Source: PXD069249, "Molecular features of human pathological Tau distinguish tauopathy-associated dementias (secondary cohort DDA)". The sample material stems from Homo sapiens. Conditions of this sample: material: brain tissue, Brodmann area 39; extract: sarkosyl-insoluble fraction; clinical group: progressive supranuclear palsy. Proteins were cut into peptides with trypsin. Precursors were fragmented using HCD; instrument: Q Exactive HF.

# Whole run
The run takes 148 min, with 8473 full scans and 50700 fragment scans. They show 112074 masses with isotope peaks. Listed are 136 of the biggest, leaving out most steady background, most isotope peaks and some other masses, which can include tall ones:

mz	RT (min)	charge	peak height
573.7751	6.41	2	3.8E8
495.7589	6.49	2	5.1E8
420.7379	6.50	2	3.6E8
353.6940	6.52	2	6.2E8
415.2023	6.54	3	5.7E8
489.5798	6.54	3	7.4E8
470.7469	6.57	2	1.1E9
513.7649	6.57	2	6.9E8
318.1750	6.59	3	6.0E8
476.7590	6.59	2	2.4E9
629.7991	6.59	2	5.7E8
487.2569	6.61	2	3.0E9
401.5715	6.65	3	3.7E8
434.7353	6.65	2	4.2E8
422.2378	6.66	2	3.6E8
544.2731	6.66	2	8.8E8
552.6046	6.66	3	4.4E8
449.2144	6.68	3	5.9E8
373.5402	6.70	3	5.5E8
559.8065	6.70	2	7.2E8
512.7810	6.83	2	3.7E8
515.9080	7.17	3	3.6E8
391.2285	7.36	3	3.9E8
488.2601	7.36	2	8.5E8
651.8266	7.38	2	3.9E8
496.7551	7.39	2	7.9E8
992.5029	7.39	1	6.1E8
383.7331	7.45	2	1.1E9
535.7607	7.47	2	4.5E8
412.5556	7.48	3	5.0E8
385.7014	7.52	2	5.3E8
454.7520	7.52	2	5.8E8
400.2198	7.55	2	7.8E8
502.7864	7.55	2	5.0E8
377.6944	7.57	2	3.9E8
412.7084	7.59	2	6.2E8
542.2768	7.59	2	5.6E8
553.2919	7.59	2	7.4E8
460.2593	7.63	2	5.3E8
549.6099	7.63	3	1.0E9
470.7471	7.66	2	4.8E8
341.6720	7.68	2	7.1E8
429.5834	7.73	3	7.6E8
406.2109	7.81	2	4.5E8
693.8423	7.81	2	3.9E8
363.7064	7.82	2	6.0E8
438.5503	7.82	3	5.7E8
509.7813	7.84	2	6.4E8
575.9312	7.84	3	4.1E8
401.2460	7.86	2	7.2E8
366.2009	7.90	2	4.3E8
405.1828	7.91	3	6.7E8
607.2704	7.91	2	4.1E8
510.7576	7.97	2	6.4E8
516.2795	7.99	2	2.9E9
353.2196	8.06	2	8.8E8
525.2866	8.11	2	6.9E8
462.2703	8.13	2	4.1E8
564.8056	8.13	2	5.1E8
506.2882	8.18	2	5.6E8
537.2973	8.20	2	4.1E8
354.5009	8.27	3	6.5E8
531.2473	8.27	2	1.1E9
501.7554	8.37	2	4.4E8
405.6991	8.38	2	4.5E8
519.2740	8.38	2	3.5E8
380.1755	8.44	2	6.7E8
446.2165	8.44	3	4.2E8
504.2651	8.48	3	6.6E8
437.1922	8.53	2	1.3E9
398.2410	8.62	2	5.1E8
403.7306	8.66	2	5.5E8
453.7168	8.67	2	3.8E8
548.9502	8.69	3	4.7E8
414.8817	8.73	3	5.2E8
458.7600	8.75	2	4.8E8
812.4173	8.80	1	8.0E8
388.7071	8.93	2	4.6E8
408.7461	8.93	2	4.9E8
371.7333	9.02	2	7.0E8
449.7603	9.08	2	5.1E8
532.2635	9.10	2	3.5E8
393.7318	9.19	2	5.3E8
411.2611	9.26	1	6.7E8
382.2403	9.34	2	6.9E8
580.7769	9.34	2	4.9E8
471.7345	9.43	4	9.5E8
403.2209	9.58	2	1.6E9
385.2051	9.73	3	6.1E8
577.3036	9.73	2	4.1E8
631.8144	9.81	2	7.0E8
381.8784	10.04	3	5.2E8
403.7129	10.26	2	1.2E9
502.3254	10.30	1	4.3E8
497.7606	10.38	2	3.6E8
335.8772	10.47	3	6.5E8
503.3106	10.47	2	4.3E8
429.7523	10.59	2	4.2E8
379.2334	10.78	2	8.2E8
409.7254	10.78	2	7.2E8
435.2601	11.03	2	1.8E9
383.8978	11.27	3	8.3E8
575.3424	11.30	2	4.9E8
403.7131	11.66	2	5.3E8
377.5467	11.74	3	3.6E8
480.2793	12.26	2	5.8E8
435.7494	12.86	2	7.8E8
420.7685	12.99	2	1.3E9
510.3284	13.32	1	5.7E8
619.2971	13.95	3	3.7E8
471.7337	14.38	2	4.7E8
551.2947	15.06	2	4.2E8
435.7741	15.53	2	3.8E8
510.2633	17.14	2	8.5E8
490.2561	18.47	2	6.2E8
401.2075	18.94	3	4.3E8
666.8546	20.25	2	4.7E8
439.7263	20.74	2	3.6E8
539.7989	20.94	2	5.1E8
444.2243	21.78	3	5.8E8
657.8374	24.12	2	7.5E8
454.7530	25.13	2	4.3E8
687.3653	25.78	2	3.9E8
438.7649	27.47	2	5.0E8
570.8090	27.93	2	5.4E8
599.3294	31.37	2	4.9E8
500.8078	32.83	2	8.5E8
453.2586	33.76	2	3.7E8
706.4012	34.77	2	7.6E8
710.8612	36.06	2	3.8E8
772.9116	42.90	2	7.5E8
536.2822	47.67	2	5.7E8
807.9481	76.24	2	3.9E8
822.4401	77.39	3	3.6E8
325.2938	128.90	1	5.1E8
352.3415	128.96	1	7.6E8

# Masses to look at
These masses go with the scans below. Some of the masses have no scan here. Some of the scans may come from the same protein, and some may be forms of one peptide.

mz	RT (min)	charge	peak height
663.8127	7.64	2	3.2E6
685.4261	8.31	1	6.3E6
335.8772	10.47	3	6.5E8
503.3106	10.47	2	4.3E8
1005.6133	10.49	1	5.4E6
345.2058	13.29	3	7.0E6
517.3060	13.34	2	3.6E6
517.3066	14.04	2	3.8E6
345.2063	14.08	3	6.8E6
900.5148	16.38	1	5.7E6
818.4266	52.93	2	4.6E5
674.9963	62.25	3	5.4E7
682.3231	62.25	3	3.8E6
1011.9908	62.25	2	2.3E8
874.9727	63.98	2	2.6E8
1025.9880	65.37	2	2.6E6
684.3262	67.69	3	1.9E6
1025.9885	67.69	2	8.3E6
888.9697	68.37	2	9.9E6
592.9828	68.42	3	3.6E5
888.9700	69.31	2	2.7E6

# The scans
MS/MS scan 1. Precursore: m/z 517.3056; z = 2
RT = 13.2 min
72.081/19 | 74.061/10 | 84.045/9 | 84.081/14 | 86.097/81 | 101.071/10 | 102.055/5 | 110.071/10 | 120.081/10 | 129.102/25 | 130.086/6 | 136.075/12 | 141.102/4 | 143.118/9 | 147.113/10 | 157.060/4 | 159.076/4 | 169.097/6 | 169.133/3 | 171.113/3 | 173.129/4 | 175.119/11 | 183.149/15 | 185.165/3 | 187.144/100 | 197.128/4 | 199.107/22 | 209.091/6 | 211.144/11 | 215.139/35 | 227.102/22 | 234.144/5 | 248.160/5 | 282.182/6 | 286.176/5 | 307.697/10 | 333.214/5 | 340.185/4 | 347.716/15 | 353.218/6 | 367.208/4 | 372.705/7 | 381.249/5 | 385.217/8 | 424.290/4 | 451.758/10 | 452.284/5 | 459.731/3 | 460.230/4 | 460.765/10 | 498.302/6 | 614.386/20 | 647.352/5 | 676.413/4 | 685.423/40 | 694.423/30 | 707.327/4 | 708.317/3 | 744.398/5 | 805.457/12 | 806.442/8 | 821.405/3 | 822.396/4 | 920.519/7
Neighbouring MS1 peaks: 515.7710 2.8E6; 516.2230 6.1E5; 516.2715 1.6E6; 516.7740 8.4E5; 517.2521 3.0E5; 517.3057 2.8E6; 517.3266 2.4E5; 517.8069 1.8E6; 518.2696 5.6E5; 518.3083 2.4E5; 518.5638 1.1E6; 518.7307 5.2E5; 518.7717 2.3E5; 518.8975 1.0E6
Ions assigned: [(147.11, "y(1)+ +K"), (248.16, "y(2)+ +T"), (385.22, "y(3)+ +H"), (498.30, "y(4)+ +I"), (694.42, "y(6)+ +PV"), (347.72, "y(6)++"), (920.52, "y(8)+ +PT[Formyl]"), (460.77, "y(8)++"), (211.14, "b(2)+ +IP"), (340.19, "b(3)+ +T[Formyl]"), (129.10, "y(1)-H2O+"), (130.09, "y(1)-NH3+"), (367.21, "y(3)-H2O+"), (676.41, "y(6)-H2O+"), (805.46, "y(7)-H2O+"), (806.44, "y(7)-NH3+"), (451.76, "y(8)-H2O++"), (183.15, "a(2)+"), (72.08, "imm(V)"), (74.06, "imm(T)"), (84.08, "imm(K-NH3)"), (86.10, "imm(L/I)"), (110.07, "imm(H)")]
First choice: IPT[Formyl]PVIHTK, probability 90%

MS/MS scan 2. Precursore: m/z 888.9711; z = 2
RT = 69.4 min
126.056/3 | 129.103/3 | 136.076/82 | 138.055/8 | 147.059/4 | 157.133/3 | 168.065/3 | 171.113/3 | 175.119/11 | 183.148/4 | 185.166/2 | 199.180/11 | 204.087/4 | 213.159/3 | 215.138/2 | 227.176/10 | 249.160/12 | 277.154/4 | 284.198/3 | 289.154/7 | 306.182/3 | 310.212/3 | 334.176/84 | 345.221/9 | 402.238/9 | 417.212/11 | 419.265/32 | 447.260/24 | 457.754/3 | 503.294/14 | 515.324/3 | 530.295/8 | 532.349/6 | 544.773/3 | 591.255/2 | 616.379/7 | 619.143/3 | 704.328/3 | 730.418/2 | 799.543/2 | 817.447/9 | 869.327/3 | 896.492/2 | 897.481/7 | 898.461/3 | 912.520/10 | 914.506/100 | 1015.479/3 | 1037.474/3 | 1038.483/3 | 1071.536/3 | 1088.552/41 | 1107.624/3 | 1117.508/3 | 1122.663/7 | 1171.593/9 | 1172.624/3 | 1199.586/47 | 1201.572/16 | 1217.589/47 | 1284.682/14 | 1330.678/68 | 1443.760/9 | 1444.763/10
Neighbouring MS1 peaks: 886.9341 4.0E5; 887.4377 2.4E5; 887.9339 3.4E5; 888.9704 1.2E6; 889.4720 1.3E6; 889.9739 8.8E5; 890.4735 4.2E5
Ions assigned: [(175.12, "y(1)+ +R"), (345.22, "y(3)+ +GL"), (503.29, "y(5)+ +GT"), (616.38, "y(6)+ +L"), (730.42, "y(7)+ +N"), (817.45, "y(8)+ +S"), (914.51, "y(9)+ +P"), (457.75, "y(9)++"), (1088.55, "y(10)+ +C[Propionamide]"), (544.77, "y(10)++"), (1217.59, "y(11)+ +T[Formyl]"), (1330.68, "y(12)+ +L"), (1443.76, "y(13)+ +I"), (171.11, "b(2)+ +LG"), (334.18, "b(3)+ +Y"), (447.26, "b(4)+ +I"), (896.49, "y(9)-H2O+"), (897.48, "y(9)-NH3+"), (1071.54, "y(10)-NH3+"), (1199.59, "y(11)-H2O+"), (306.18, "a(3)+"), (419.27, "a(4)+"), (199.18, "int. IL-CO"), (227.18, "int. IL"), (249.16, "int. YI-CO"), (277.15, "int. YI"), (136.08, "imm(Y)"), (1444.76, "y(13)+ isotope")]
First choice: LGYILT[Formyl]C[Propionamide]PSNLGTGLR, probability 90%

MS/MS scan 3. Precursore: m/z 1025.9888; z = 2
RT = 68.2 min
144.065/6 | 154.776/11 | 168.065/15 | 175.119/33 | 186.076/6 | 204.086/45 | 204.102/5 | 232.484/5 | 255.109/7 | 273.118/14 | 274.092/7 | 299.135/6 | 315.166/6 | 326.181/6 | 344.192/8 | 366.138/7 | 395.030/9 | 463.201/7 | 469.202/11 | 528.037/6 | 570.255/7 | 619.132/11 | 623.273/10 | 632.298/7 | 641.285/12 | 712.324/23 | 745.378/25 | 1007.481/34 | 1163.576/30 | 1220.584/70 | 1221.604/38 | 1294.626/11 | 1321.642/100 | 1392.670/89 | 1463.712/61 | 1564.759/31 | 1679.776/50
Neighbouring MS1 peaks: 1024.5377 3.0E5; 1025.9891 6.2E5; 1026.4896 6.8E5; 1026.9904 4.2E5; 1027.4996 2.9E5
Ions assigned: [(175.12, "y(1)+ +R"), (632.30, "y(5)+"), (745.38, "y(6)+ +I"), (1007.48, "y(8)+ +FD"), (1163.58, "y(10)+ +GV"), (1220.58, "y(11)+ +G"), (1321.64, "y(12)+ +T"), (1392.67, "y(13)+ +A"), (1463.71, "y(14)+ +A"), (1564.76, "y(15)+ +T"), (1679.78, "y(16)+ +D"), (273.12, "b(4)+"), (255.11, "b(4)-H2O+"), (469.20, "b(6)-H2O+"), (570.26, "b(7)-H2O+"), (641.29, "b(8)-H2O+"), (712.32, "b(9)-H2O+"), (315.17, "int. TGGV")]
First choice: GTGGVDTAATGGVFDIS[Formyl]NLDR, probability 85% / something unlisted, probability 15%

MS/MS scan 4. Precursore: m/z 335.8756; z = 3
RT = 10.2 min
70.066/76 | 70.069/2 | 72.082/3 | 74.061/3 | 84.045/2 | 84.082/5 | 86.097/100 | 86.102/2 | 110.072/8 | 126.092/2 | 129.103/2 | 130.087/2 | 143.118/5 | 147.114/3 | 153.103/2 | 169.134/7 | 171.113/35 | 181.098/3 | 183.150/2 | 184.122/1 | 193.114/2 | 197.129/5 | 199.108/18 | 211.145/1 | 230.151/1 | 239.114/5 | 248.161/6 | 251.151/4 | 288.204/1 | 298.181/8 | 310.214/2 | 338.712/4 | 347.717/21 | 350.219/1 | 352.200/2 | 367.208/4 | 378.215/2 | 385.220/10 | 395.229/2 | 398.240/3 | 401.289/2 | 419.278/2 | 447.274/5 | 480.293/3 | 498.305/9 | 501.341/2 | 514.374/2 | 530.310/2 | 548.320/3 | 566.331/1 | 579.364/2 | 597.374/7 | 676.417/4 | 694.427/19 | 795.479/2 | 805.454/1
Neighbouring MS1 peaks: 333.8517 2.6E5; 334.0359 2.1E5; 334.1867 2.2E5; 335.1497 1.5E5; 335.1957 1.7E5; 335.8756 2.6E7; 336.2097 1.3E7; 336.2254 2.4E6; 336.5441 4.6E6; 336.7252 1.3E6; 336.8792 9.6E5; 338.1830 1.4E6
Against scan 1, this peptide measures about 27.99 Da lighter. Recurring here: that scan's b(2)+, y(1)+, y(2)+, y(3)+, y(4)+, y(6)+ and y(6)++.
Ions assigned: [(147.11, "y(1)+ +K"), (74.06, "y(1)++"), (248.16, "y(2)+ +T"), (385.22, "y(3)+ +H"), (193.11, "y(3)++"), (498.31, "y(4)+ +I"), (597.37, "y(5)+ +V"), (694.43, "y(6)+ +P"), (347.72, "y(6)++"), (795.48, "y(7)+ +T"), (398.24, "y(7)++"), (298.18, "y(8)+++ +P"), (211.15, "b(2)+ +IP"), (129.10, "y(1)-H2O+"), (130.09, "y(1)-NH3+"), (230.15, "y(2)-H2O+"), (367.21, "y(3)-H2O+"), (480.29, "y(4)-H2O+"), (579.36, "y(5)-H2O+"), (676.42, "y(6)-H2O+"), (338.71, "y(6)-H2O++"), (183.15, "a(2)+"), (169.13, "int. PV-CO"), (171.11, "int. PT-CO"), (181.10, "int. PT-H2O"), (197.13, "int. PV"), (199.11, "int. PT"), (239.11, "int. HT"), (251.15, "int. IH"), (310.21, "int. PVI"), (350.22, "int. VIH"), (352.20, "int. IHT"), (395.23, "int. PTPV"), (447.27, "int. PVIH"), (548.32, "int. PVIHT"), (70.07, "imm(P)"), (72.08, "imm(V)"), (84.08, "imm(K-NH3)"), (86.10, "imm(L/I)"), (110.07, "imm(H)")]
First choice: IPTPVIHTK, probability 99%

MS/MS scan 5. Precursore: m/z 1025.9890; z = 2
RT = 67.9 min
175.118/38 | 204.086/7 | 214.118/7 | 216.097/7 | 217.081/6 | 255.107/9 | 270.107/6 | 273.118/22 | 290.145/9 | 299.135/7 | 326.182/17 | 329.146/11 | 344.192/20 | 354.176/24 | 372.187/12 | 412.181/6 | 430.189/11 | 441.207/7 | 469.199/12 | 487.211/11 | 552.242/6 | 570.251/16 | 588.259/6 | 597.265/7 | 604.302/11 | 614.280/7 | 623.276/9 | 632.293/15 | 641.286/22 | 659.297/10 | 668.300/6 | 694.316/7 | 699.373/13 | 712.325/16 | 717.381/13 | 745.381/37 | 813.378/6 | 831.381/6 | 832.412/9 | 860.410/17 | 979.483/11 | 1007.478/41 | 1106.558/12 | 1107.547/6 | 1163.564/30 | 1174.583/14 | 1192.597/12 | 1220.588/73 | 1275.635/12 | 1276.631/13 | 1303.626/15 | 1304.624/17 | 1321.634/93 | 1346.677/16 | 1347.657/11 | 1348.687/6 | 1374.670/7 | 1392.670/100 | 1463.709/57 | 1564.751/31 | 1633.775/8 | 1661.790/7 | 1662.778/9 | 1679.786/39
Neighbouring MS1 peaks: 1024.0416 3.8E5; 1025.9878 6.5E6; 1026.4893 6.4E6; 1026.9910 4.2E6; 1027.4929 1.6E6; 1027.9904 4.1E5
The same precursor as scan 3 and at about the same time. The peaks in common include that scan's y(8)+, y(10)+, y(11)+, y(12)+, y(13)+, y(14)+, y(15)+ and y(16)+.
Ions assigned: [(175.12, "y(1)+ +R"), (290.15, "y(2)+ +D"), (632.29, "y(5)+ +S[Formyl]NL"), (745.38, "y(6)+ +I"), (860.41, "y(7)+ +D"), (1007.48, "y(8)+ +F"), (1163.56, "y(10)+ +GV"), (1220.59, "y(11)+ +G"), (1321.63, "y(12)+ +T"), (1392.67, "y(13)+ +A"), (1463.71, "y(14)+ +A"), (1564.75, "y(15)+ +T"), (1679.79, "y(16)+ +D"), (216.10, "b(3)+ +GTG"), (273.12, "b(4)+ +G"), (372.19, "b(5)+ +V"), (487.21, "b(6)+ +D"), (588.26, "b(7)+ +T"), (659.30, "b(8)+ +A"), (831.38, "b(10)+ +AT"), (1303.63, "y(12)-H2O+"), (1374.67, "y(13)-H2O+"), (255.11, "b(4)-H2O+"), (354.18, "b(5)-H2O+"), (469.20, "b(6)-H2O+"), (570.25, "b(7)-H2O+"), (641.29, "b(8)-H2O+"), (712.33, "b(9)-H2O+"), (813.38, "b(10)-H2O+"), (344.19, "a(5)+"), (214.12, "int. GGV"), (217.08, "int. DT"), (329.15, "int. GGVD"), (1304.62, "y(12)-H2O+ isotope")]
First choice: GTGGVDTAATGGVFDIS[Formyl]NLDR, probability 85% / something unlisted, probability 15%

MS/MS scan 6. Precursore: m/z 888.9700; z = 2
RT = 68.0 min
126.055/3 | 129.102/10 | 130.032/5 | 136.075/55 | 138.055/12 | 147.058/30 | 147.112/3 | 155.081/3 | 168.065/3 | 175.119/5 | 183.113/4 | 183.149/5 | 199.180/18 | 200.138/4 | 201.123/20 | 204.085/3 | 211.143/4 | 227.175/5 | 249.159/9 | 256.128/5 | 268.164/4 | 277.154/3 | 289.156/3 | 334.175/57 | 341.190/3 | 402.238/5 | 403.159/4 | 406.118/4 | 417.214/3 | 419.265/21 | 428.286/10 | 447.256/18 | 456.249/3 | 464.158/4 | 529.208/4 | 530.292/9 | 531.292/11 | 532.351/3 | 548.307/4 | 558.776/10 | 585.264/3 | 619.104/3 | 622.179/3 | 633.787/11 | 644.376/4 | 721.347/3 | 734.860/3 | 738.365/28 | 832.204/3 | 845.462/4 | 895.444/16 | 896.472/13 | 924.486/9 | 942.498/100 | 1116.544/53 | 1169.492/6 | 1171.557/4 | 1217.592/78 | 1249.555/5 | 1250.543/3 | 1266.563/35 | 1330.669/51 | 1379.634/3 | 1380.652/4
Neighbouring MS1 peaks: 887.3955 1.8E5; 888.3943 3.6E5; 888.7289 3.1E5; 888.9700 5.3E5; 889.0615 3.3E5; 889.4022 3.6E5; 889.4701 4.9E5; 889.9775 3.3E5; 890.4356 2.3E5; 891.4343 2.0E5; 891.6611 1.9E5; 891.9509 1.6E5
Same precursor as scan 2. A modification may sit on another residue here, which would move the fragments between the two sites. Recurring here: scan 2's b(3)+, b(4)+, y(1)+, y(11)+ and y(12)+.
Ions assigned: [(175.12, "y(1)+ +R"), (531.29, "y(5)+"), (644.38, "y(6)+ +L"), (942.50, "y(9)+ +PSN"), (1116.54, "y(10)+ +C[Propionamide]"), (558.78, "y(10)++"), (1217.59, "y(11)+ +T"), (1330.67, "y(12)+ +L"), (334.18, "b(3)+ +LGY"), (447.26, "b(4)+ +I"), (924.49, "y(9)-H2O+"), (419.27, "a(4)+"), (199.18, "int. IL-CO"), (227.18, "int. IL"), (249.16, "int. YI-CO"), (277.15, "int. YI"), (136.08, "imm(Y)")]
First choice: LGYILTC[Propionamide]PSNLGT[Formyl]GLR, probability 85% / something unlisted, probability 15%

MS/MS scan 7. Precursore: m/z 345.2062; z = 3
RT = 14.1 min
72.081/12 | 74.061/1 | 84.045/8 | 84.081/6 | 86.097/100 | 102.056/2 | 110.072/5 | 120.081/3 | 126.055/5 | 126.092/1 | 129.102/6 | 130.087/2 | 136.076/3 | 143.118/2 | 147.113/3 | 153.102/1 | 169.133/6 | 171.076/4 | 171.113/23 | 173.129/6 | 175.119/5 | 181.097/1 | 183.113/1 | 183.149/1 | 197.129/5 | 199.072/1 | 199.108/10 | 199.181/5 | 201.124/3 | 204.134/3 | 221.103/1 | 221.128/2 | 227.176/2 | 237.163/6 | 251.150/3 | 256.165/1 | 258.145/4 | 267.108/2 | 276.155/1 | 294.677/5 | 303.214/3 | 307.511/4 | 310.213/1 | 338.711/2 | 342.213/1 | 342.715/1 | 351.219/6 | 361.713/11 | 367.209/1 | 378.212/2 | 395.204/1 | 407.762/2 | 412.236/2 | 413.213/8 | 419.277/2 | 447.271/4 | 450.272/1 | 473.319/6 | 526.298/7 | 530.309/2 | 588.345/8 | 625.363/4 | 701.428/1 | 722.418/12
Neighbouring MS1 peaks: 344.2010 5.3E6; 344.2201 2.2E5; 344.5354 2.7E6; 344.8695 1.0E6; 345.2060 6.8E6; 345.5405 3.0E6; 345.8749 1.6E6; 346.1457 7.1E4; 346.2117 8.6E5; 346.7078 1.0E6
Compared with scan 4, this peptide measures about 27.99 Da heavier. Shared peaks include scan 4's y(1)+ and y(1)++. Shifted by that mass: scan 4's y(2)+ to 276.16, y(3)+ to 413.21, y(4)+ to 526.30, y(5)+ to 625.36, y(6)+ to 722.42.
Ions assigned: [(147.11, "y(1)+ +K"), (74.06, "y(1)++"), (276.16, "y(2)+ +T[Formyl]"), (413.21, "y(3)+ +H"), (526.30, "y(4)+ +I"), (625.36, "y(5)+ +V"), (722.42, "y(6)+ +P"), (361.71, "y(6)++"), (412.24, "y(7)++ +T"), (307.51, "y(8)+++ +P"), (129.10, "y(1)-H2O+"), (130.09, "y(1)-NH3+"), (258.15, "y(2)-H2O+"), (395.20, "y(3)-H2O+"), (183.15, "a(2)+"), (169.13, "int. PV-CO"), (171.11, "int. PT-CO"), (181.10, "int. PT-H2O"), (197.13, "int. PV"), (199.11, "int. PT"), (251.15, "int. IH"), (267.11, "int. HT[Formyl]"), (310.21, "int. PVI"), (447.27, "int. PVIH"), (72.08, "imm(V)"), (84.08, "imm(K-NH3)"), (86.10, "imm(L/I)"), (110.07, "imm(H)")]
First choice: IPTPVIHT[Formyl]K, probability 90%

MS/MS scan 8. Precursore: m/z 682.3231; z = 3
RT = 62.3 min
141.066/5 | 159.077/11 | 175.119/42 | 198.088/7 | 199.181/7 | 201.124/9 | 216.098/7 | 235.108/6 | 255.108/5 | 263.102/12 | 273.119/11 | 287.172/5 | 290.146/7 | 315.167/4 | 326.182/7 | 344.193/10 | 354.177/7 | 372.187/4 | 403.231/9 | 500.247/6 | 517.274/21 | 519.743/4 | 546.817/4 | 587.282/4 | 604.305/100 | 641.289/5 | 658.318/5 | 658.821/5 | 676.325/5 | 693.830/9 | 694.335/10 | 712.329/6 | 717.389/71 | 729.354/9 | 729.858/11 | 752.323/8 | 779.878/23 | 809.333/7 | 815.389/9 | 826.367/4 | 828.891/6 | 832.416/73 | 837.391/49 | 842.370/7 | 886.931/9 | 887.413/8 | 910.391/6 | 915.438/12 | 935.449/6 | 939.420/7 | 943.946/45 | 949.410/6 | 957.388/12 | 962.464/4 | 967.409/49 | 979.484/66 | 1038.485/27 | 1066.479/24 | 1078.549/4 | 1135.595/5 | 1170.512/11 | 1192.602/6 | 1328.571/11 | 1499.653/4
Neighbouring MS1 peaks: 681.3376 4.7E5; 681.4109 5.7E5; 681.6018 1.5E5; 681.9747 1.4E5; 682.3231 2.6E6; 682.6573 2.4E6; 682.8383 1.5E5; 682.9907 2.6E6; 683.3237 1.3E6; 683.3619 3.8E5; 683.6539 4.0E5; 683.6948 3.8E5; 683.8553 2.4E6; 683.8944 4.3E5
Ions assigned: no ion series assigned
First choice: unknown

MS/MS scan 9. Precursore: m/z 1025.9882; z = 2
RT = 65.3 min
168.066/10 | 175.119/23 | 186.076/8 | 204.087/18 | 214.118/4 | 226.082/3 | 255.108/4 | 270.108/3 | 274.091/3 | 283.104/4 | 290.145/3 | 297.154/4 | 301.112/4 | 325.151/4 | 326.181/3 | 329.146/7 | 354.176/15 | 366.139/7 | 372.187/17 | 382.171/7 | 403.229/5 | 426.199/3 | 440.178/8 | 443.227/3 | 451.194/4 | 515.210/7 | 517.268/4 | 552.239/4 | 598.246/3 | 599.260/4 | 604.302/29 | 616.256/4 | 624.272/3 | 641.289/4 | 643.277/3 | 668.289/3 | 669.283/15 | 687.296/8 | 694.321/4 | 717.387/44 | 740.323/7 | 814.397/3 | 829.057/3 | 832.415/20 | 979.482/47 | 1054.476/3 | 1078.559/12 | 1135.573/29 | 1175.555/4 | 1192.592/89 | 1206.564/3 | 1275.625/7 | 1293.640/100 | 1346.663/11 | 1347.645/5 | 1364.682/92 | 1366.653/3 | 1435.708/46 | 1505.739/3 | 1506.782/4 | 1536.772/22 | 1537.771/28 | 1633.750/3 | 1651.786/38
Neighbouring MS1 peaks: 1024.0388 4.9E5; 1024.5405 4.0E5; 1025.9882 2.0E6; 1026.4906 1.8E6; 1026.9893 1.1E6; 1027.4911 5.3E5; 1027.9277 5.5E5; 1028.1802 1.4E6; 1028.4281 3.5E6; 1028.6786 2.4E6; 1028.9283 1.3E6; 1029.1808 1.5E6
Ions assigned: [(175.12, "y(1)+ +R"), (290.15, "y(2)+ +D"), (403.23, "y(3)+ +L"), (517.27, "y(4)+ +N"), (604.30, "y(5)+ +S"), (717.39, "y(6)+ +I"), (832.42, "y(7)+ +D"), (979.48, "y(8)+ +F"), (1078.56, "y(9)+ +V"), (1135.57, "y(10)+ +G"), (1192.59, "y(11)+ +G"), (1293.64, "y(12)+ +T"), (1364.68, "y(13)+ +A"), (1435.71, "y(14)+ +A"), (1536.77, "y(15)+ +T"), (1651.79, "y(16)+ +D"), (301.11, "b(4)+"), (515.21, "b(6)+ +VD"), (616.26, "b(7)+ +T"), (687.30, "b(8)+ +A"), (814.40, "y(7)-H2O+"), (1175.56, "y(11)-NH3+"), (1275.63, "y(12)-H2O+"), (1346.66, "y(13)-H2O+"), (1347.65, "y(13)-NH3+"), (226.08, "b(3)-H2O+"), (283.10, "b(4)-H2O+"), (382.17, "b(5)-H2O+"), (598.25, "b(7)-H2O+"), (669.28, "b(8)-H2O+"), (740.32, "b(9)-H2O+"), (1054.48, "b(13)-H2O+"), (214.12, "int. GGV"), (329.15, "int. GGVD"), (1537.77, "y(15)+ isotope")]
First choice: GT[Formyl]GGVDTAATGGVFDISNLDR, probability 85% / something unlisted, probability 15%

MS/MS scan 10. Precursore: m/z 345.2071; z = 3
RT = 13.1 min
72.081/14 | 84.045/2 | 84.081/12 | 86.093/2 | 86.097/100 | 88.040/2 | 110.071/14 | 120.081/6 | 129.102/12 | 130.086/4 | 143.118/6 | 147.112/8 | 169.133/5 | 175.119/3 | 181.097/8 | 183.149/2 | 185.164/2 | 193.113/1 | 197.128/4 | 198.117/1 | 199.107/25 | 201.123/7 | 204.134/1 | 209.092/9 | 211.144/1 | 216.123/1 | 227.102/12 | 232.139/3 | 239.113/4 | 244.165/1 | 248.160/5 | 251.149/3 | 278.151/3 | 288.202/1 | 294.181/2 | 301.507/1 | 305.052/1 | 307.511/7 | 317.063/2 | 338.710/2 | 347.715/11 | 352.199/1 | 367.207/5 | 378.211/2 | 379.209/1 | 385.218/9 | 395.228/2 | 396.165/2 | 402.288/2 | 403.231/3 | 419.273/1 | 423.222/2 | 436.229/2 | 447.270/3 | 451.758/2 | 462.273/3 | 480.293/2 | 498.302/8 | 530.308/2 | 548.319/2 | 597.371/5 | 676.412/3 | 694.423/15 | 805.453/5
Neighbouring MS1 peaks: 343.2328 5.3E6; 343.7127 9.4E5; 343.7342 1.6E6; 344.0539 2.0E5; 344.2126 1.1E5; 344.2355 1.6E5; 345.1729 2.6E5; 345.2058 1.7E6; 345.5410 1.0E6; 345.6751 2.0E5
Same neutral mass as scan 1, in a different charge state and at about the same time. Shared peaks include scan 1's b(2)+, y(1)+, y(2)+, y(3)+, y(4)+, y(6)+ and y(6)++.
Ions assigned: [(147.11, "y(1)+ +K"), (248.16, "y(2)+ +T"), (385.22, "y(3)+ +H"), (193.11, "y(3)++"), (498.30, "y(4)+ +I"), (597.37, "y(5)+ +V"), (694.42, "y(6)+ +P"), (347.72, "y(6)++"), (307.51, "y(8)+++ +PT[Formyl]"), (211.14, "b(2)+ +IP"), (129.10, "y(1)-H2O+"), (130.09, "y(1)-NH3+"), (367.21, "y(3)-H2O+"), (480.29, "y(4)-H2O+"), (676.41, "y(6)-H2O+"), (338.71, "y(6)-H2O++"), (805.45, "y(7)-H2O+"), (403.23, "y(7)-H2O++"), (451.76, "y(8)-H2O++"), (183.15, "a(2)+"), (169.13, "int. PV-CO"), (197.13, "int. PV"), (199.11, "int. PT[Formyl]-CO"), (209.09, "int. PT[Formyl]-H2O"), (227.10, "int. PT[Formyl]"), (239.11, "int. HT"), (251.15, "int. IH"), (352.20, "int. IHT"), (423.22, "int. PT[Formyl]PV"), (447.27, "int. PVIH"), (548.32, "int. PVIHT"), (72.08, "imm(V)"), (84.08, "imm(K-NH3)"), (86.10, "imm(L/I)"), (110.07, "imm(H)")]
First choice: IPT[Formyl]PVIHTK, probability 85% / something unlisted, probability 15%

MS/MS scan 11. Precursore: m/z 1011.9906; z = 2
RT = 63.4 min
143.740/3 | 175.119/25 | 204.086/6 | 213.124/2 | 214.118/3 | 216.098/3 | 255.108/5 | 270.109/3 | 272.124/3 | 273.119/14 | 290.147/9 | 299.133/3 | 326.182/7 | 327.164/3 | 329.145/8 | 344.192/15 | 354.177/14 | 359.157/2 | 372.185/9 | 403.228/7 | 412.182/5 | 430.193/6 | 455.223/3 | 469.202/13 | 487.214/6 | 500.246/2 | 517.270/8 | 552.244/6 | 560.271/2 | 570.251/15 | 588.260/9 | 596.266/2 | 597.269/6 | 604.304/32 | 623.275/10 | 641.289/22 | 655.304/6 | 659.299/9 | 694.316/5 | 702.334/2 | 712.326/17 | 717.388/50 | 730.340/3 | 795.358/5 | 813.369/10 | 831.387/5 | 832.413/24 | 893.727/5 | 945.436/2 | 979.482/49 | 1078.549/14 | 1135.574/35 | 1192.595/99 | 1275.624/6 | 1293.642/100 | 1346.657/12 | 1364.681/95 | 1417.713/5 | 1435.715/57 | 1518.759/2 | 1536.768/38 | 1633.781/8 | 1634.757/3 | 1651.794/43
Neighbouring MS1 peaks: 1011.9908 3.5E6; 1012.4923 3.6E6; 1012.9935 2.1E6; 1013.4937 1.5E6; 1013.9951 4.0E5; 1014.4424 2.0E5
Against scan 9, this peptide measures about 28.00 Da lighter. Recurring here: that scan's y(9)+, y(10)+, y(11)+, y(12)+, y(13)+, y(14)+, y(15)+ and y(16)+. Moved by the same mass: that scan's b(4)+ to 273.12, b(6)+ to 487.21, b(7)+ to 588.26, b(8)+ to 659.30.
Ions assigned: [(175.12, "y(1)+ +R"), (290.15, "y(2)+ +D"), (403.23, "y(3)+ +L"), (517.27, "y(4)+ +N"), (604.30, "y(5)+ +S"), (717.39, "y(6)+ +I"), (832.41, "y(7)+ +D"), (979.48, "y(8)+ +F"), (1078.55, "y(9)+ +V"), (1135.57, "y(10)+ +G"), (1192.60, "y(11)+ +G"), (1293.64, "y(12)+ +T"), (1364.68, "y(13)+ +A"), (1435.72, "y(14)+ +A"), (1536.77, "y(15)+ +T"), (1651.79, "y(16)+ +D"), (216.10, "b(3)+ +GTG"), (273.12, "b(4)+ +G"), (372.19, "b(5)+ +V"), (487.21, "b(6)+ +D"), (588.26, "b(7)+ +T"), (659.30, "b(8)+ +A"), (730.34, "b(9)+ +A"), (831.39, "b(10)+ +T"), (945.44, "b(12)+ +GG"), (500.25, "y(4)-NH3+"), (1275.62, "y(12)-H2O+"), (1346.66, "y(13)-H2O+"), (1417.71, "y(14)-H2O+"), (1518.76, "y(15)-H2O+"), (1633.78, "y(16)-H2O+"), (1634.76, "y(16)-NH3+"), (255.11, "b(4)-H2O+"), (354.18, "b(5)-H2O+"), (469.20, "b(6)-H2O+"), (570.25, "b(7)-H2O+"), (641.29, "b(8)-H2O+"), (712.33, "b(9)-H2O+"), (813.37, "b(10)-H2O+"), (344.19, "a(5)+"), (214.12, "int. GGV"), (272.12, "int. GVD"), (329.15, "int. GGVD"), (359.16, "int. DTAA"), (430.19, "int. DISN")]
First choice: GTGGVDTAATGGVFDISNLDR, probability 99%

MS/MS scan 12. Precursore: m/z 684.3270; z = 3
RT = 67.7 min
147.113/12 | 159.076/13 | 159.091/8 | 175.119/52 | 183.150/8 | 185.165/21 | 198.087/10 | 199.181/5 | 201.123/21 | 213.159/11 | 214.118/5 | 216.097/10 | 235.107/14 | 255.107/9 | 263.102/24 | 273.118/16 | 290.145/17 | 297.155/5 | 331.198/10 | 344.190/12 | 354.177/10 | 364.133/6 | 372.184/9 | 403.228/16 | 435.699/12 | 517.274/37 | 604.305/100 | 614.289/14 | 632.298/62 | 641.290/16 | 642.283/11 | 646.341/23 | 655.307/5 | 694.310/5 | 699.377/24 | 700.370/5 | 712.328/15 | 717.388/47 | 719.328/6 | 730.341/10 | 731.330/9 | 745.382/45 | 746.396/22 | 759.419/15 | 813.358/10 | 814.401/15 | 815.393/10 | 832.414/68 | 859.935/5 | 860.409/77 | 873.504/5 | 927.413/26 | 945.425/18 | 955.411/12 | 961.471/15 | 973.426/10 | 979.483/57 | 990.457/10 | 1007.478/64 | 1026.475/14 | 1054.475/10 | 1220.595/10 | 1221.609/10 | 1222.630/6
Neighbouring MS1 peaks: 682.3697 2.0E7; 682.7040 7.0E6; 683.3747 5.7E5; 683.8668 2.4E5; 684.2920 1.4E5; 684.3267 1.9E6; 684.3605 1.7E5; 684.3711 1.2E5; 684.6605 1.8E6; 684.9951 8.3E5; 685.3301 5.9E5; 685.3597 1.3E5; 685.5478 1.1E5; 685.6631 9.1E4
Same neutral mass as scan 9, in a different charge state, but 2 min later. A modification may sit on another residue here, which would move the fragments between the two sites. Shared peaks include scan 9's y(1)+, y(2)+, y(3)+ and y(4)+.
Ions assigned: [(175.12, "y(1)+ +R"), (290.15, "y(2)+ +D"), (403.23, "y(3)+ +L"), (517.27, "y(4)+ +N"), (632.30, "y(5)+ +S[Formyl]"), (745.38, "y(6)+ +I"), (860.41, "y(7)+ +D"), (1007.48, "y(8)+ +F"), (1220.60, "y(11)+ +GGV"), (159.08, "b(2)+ +GT"), (216.10, "b(3)+ +G"), (273.12, "b(4)+ +G"), (372.18, "b(5)+ +V"), (730.34, "b(9)+"), (945.43, "b(12)+ +TGG"), (614.29, "y(5)-H2O+"), (990.46, "y(8)-NH3+"), (198.09, "b(3)-H2O+"), (255.11, "b(4)-H2O+"), (354.18, "b(5)-H2O+"), (641.29, "b(8)-H2O+"), (712.33, "b(9)-H2O+"), (927.41, "b(12)-H2O+"), (1026.48, "b(13)-H2O+"), (344.19, "a(5)+"), (214.12, "int. GGV"), (235.11, "int. FD-CO"), (263.10, "int. FD"), (1221.61, "y(11)+ isotope")]
First choice: GTGGVDTAATGGVFDIS[Formyl]NLDR, probability 60% / GTGGVDTAAT[Formyl]GGVFDISNLDR, probability 15% / something unlisted, probability 25%
Localization is not certain.

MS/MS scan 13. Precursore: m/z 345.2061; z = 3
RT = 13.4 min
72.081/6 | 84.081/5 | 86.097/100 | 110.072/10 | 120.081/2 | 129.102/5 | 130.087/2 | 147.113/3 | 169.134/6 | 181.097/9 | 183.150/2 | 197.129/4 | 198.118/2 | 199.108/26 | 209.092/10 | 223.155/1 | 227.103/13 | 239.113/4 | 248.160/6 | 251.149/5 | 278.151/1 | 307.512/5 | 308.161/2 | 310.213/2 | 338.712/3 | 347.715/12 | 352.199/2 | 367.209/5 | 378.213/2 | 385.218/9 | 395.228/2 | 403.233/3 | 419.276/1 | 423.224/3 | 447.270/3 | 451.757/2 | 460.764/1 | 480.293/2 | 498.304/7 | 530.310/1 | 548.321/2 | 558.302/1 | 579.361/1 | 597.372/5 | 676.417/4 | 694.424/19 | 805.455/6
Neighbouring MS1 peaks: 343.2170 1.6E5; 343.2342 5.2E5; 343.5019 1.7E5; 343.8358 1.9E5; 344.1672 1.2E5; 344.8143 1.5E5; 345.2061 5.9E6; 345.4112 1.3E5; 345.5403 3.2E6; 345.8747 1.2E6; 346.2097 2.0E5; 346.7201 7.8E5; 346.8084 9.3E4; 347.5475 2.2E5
Same neutral mass as scan 1, in a different charge state and at about the same time. Recurring here: that scan's y(1)+, y(2)+, y(3)+, y(4)+, y(6)+, y(6)++ and y(8)++.
Ions assigned: [(147.11, "y(1)+ +K"), (248.16, "y(2)+ +T"), (385.22, "y(3)+ +H"), (498.30, "y(4)+ +I"), (597.37, "y(5)+ +V"), (694.42, "y(6)+ +P"), (347.72, "y(6)++"), (460.76, "y(8)++ +PT[Formyl]"), (307.51, "y(8)+++"), (129.10, "y(1)-H2O+"), (130.09, "y(1)-NH3+"), (367.21, "y(3)-H2O+"), (480.29, "y(4)-H2O+"), (579.36, "y(5)-H2O+"), (676.42, "y(6)-H2O+"), (338.71, "y(6)-H2O++"), (805.46, "y(7)-H2O+"), (403.23, "y(7)-H2O++"), (451.76, "y(8)-H2O++"), (183.15, "a(2)+"), (169.13, "int. PV-CO"), (197.13, "int. PV"), (199.11, "int. PT[Formyl]-CO"), (209.09, "int. PT[Formyl]-H2O"), (223.16, "int. IH-CO"), (227.10, "int. PT[Formyl]"), (239.11, "int. HT"), (251.15, "int. IH"), (310.21, "int. PVI"), (352.20, "int. IHT"), (423.22, "int. PT[Formyl]PV"), (447.27, "int. PVIH"), (548.32, "int. PVIHT"), (72.08, "imm(V)"), (84.08, "imm(K-NH3)"), (86.10, "imm(L/I)"), (110.07, "imm(H)")]
First choice: IPT[Formyl]PVIHTK, probability 90%

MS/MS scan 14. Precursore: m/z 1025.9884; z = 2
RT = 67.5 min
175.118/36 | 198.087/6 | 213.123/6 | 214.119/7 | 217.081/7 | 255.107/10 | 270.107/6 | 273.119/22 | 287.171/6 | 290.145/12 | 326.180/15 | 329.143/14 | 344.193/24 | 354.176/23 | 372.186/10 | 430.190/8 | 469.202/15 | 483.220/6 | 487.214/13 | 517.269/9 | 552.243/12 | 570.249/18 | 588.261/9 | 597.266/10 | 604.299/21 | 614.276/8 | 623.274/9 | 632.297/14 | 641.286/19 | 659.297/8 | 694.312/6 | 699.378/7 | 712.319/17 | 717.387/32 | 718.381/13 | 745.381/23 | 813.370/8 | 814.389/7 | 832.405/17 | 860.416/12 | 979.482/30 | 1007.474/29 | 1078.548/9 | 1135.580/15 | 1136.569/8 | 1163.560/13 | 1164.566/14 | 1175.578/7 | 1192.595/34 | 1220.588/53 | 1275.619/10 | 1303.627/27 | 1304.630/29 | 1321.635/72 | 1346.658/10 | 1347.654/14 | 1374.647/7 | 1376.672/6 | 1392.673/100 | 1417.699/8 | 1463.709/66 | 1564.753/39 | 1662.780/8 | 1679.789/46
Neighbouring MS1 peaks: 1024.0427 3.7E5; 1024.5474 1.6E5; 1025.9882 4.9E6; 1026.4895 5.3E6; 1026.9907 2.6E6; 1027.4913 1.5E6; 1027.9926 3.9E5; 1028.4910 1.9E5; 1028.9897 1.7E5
Ions assigned: [(175.12, "y(1)+ +R"), (290.15, "y(2)+ +D"), (517.27, "y(4)+ +NL"), (604.30, "y(5)+ +S"), (717.39, "y(6)+ +I"), (979.48, "y(8)+ +FD"), (1078.55, "y(9)+ +V"), (1135.58, "y(10)+ +G"), (1192.60, "y(11)+ +G"), (1321.64, "y(12)+ +T[Formyl]"), (1392.67, "y(13)+ +A"), (1463.71, "y(14)+ +A"), (1564.75, "y(15)+ +T"), (1679.79, "y(16)+ +D"), (273.12, "b(4)+"), (372.19, "b(5)+ +V"), (487.21, "b(6)+ +D"), (588.26, "b(7)+ +T"), (659.30, "b(8)+ +A"), (699.38, "y(6)-H2O+"), (1303.63, "y(12)-H2O+"), (198.09, "b(3)-H2O+"), (255.11, "b(4)-H2O+"), (354.18, "b(5)-H2O+"), (469.20, "b(6)-H2O+"), (570.25, "b(7)-H2O+"), (641.29, "b(8)-H2O+"), (712.32, "b(9)-H2O+"), (344.19, "a(5)+"), (214.12, "int. GGV"), (217.08, "int. DT"), (329.14, "int. GGVD"), (430.19, "int. DISN"), (1304.63, "y(12)-H2O+ isotope")]
First choice: GTGGVDTAAT[Formyl]GGVFDISNLDR, probability 40% / GTGGVDTAATGGVFDIS[Formyl]NLDR, probability 30% / something unlisted, probability 30%
Localization is not certain.

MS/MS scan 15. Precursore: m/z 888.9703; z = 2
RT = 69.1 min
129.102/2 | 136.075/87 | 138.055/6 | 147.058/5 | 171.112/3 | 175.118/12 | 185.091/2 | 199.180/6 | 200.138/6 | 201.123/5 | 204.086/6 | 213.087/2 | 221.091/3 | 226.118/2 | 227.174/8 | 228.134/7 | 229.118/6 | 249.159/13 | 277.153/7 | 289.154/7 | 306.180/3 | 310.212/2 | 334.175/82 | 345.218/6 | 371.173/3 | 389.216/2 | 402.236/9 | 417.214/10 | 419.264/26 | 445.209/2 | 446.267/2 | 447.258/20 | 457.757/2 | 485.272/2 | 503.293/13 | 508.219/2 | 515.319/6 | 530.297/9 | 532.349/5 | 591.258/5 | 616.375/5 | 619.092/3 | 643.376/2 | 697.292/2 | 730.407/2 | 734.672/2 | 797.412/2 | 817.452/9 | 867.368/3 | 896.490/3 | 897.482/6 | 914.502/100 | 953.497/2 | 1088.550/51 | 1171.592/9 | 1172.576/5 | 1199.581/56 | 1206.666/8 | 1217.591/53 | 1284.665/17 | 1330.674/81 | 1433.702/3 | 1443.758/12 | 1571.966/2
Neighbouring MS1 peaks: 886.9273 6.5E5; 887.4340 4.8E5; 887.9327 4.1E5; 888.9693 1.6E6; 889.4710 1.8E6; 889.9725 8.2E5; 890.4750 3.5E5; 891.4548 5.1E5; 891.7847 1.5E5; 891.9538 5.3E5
Same precursor as scan 6. A modification may sit on another residue here, which would move the fragments between the two sites. Recurring here: that scan's b(3)+, b(4)+, y(1)+, y(11)+ and y(12)+.
Ions assigned: [(175.12, "y(1)+ +R"), (446.27, "y(4)+ +TGL"), (503.29, "y(5)+ +G"), (616.38, "y(6)+ +L"), (817.45, "y(8)+ +SN"), (914.50, "y(9)+ +P"), (457.76, "y(9)++"), (1088.55, "y(10)+ +C[Propionamide]"), (1217.59, "y(11)+ +T[Formyl]"), (1330.67, "y(12)+ +L"), (1443.76, "y(13)+ +I"), (171.11, "b(2)+ +LG"), (334.18, "b(3)+ +Y"), (447.26, "b(4)+ +I"), (896.49, "y(9)-H2O+"), (897.48, "y(9)-NH3+"), (1199.58, "y(11)-H2O+"), (306.18, "a(3)+"), (419.26, "a(4)+"), (185.09, "int. PS"), (199.18, "int. IL-CO"), (200.14, "int. NL-CO"), (221.09, "int. GY"), (227.17, "int. IL"), (228.13, "int. NL"), (249.16, "int. YI-CO"), (277.15, "int. YI"), (136.08, "imm(Y)")]
First choice: LGYILT[Formyl]C[Propionamide]PSNLGTGLR, probability 90%

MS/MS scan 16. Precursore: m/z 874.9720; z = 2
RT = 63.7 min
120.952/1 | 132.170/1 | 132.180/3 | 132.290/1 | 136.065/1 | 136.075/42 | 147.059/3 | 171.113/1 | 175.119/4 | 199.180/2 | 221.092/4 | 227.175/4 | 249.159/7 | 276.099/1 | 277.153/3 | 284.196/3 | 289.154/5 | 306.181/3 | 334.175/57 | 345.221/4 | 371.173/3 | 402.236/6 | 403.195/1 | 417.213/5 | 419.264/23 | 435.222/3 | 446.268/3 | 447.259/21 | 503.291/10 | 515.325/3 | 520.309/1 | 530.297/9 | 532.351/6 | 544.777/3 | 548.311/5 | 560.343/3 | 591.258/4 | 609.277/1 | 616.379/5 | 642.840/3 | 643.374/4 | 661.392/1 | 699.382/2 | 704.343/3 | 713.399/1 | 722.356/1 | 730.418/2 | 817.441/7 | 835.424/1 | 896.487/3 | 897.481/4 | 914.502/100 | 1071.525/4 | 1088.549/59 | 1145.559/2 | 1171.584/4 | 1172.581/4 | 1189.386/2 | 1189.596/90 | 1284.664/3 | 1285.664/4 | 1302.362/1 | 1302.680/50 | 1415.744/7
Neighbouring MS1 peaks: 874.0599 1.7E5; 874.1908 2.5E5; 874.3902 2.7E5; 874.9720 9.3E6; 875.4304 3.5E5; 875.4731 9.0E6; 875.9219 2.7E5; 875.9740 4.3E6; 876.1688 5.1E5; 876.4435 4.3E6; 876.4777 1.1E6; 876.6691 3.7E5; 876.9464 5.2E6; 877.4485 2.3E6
Relative to scan 6, this peptide measures about 28.00 Da lighter. Recurring here: scan 6's b(3)+, b(4)+ and y(1)+. Shifted by that mass, divided by the ion's charge: scan 6's y(5)+ to 503.29, y(6)+ to 616.38, y(9)+ to 914.50, y(10)+ to 1088.55, y(10)++ to 544.78.
Ions assigned: [(175.12, "y(1)+ +R"), (345.22, "y(3)+ +GL"), (446.27, "y(4)+ +T"), (503.29, "y(5)+ +G"), (616.38, "y(6)+ +L"), (730.42, "y(7)+ +N"), (817.44, "y(8)+ +S"), (914.50, "y(9)+ +P"), (1088.55, "y(10)+ +C[Propionamide]"), (544.78, "y(10)++"), (1189.60, "y(11)+ +T"), (1302.68, "y(12)+ +L"), (171.11, "b(2)+ +LG"), (334.18, "b(3)+ +Y"), (447.26, "b(4)+ +I"), (560.34, "b(5)+ +L"), (661.39, "b(6)+ +T"), (713.40, "y(7)-NH3+"), (896.49, "y(9)-H2O+"), (897.48, "y(9)-NH3+"), (1071.53, "y(10)-NH3+"), (1171.58, "y(11)-H2O+"), (1172.58, "y(11)-NH3+"), (1284.66, "y(12)-H2O+"), (642.84, "y(12)-H2O++"), (699.38, "y(13)-H2O++"), (643.37, "b(6)-H2O+"), (1285.66, "b(12)-H2O+"), (306.18, "a(3)+"), (419.26, "a(4)+"), (532.35, "a(5)+"), (199.18, "int. IL-CO"), (221.09, "int. GY"), (227.18, "int. IL"), (249.16, "int. YI-CO"), (276.10, "int. TC[Propionamide]"), (277.15, "int. YI"), (136.08, "imm(Y)")]
First choice: LGYILTC[Propionamide]PSNLGTGLR, probability 99%

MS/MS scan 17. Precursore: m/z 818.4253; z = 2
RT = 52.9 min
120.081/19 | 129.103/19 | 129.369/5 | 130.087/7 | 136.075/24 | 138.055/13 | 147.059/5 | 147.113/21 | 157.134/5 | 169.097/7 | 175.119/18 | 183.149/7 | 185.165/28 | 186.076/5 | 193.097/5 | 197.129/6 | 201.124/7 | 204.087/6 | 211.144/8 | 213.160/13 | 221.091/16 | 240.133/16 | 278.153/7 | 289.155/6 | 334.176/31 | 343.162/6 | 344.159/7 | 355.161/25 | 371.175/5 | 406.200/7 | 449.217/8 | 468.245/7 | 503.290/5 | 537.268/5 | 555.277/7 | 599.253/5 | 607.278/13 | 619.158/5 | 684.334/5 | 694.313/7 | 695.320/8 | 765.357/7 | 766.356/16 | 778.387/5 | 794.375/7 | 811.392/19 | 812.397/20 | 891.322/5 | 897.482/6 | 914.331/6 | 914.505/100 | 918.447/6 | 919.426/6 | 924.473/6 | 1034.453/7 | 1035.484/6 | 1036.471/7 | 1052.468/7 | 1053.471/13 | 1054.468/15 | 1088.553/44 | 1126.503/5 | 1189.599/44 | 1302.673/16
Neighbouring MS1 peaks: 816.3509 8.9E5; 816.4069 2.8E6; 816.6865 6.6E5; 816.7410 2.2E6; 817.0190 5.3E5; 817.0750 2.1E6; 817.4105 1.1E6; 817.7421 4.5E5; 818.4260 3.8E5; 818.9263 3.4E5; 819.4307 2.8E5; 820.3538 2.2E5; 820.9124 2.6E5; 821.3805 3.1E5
Compared with scan 16, this peptide measures about 113.09 Da lighter. Shared peaks include that scan's y(1)+, y(5)+, y(9)+, y(10)+, y(11)+ and y(12)+.
Ions assigned: [(175.12, "y(1)+ +R"), (503.29, "y(5)+"), (914.51, "y(9)+"), (1088.55, "y(10)+ +C[Propionamide]"), (1189.60, "y(11)+ +T"), (1302.67, "y(12)+ +L"), (221.09, "b(2)+ +GY"), (334.18, "b(3)+ +I"), (897.48, "y(9)-NH3+"), (193.10, "a(2)+"), (136.08, "imm(Y)")]
First choice: GYILTC[Propionamide]PSNLGTGLR, probability 99%

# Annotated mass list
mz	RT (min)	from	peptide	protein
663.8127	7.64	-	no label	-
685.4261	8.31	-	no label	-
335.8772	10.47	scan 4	IPTPVIHTK	CKMT1A
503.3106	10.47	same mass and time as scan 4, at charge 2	IPTPVIHTK	CKMT1A
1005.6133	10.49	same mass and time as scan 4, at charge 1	IPTPVIHTK	CKMT1A
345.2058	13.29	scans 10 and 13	IPT[Formyl]PVIHTK	CKMT1A
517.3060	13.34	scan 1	IPT[Formyl]PVIHTK	CKMT1A
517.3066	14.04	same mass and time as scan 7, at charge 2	IPTPVIHT[Formyl]K	CKMT1A
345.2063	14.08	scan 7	IPTPVIHT[Formyl]K	CKMT1A
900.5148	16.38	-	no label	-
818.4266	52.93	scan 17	GYILTC[Propionamide]PSNLGTGLR	CKMT1A (or a close relative)
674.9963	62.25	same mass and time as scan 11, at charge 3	GTGGVDTAATGGVFDISNLDR	CKMT1A
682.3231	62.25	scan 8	no label	-
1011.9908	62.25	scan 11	GTGGVDTAATGGVFDISNLDR	CKMT1A
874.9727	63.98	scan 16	LGYILTC[Propionamide]PSNLGTGLR	CKMT1A (or a close relative)
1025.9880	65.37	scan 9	GT[Formyl]GGVDTAATGGVFDISNLDR	CKMT1A
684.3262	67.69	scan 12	GTGGVDTAATGGVFDIS[Formyl]NLDR (uncertain)	CKMT1A, if the peptide is right
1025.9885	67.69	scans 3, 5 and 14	GTGGVDTAATGGVFDIS[Formyl]NLDR	CKMT1A
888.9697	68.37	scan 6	LGYILTC[Propionamide]PSNLGT[Formyl]GLR	CKMT1A (or a close relative)
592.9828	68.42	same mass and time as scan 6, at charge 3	LGYILTC[Propionamide]PSNLGT[Formyl]GLR	CKMT1A (or a close relative)
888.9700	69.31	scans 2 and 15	LGYILT[Formyl]C[Propionamide]PSNLGTGLR	CKMT1A (or a close relative)

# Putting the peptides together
- Scans 1, 2, 3, 4, 5, 6, 7, 9, 10, 11, 13, 15, 16 and 17: 4 peptides of Creatine kinase U-type, mitochondrial (CKMT1A, P12532). These scans cover residues 310-325, 354-374 and 408-416 of its 417 residues. 2 of the peptides could also come from a close relative. Scans 12 and 14 may belong here too.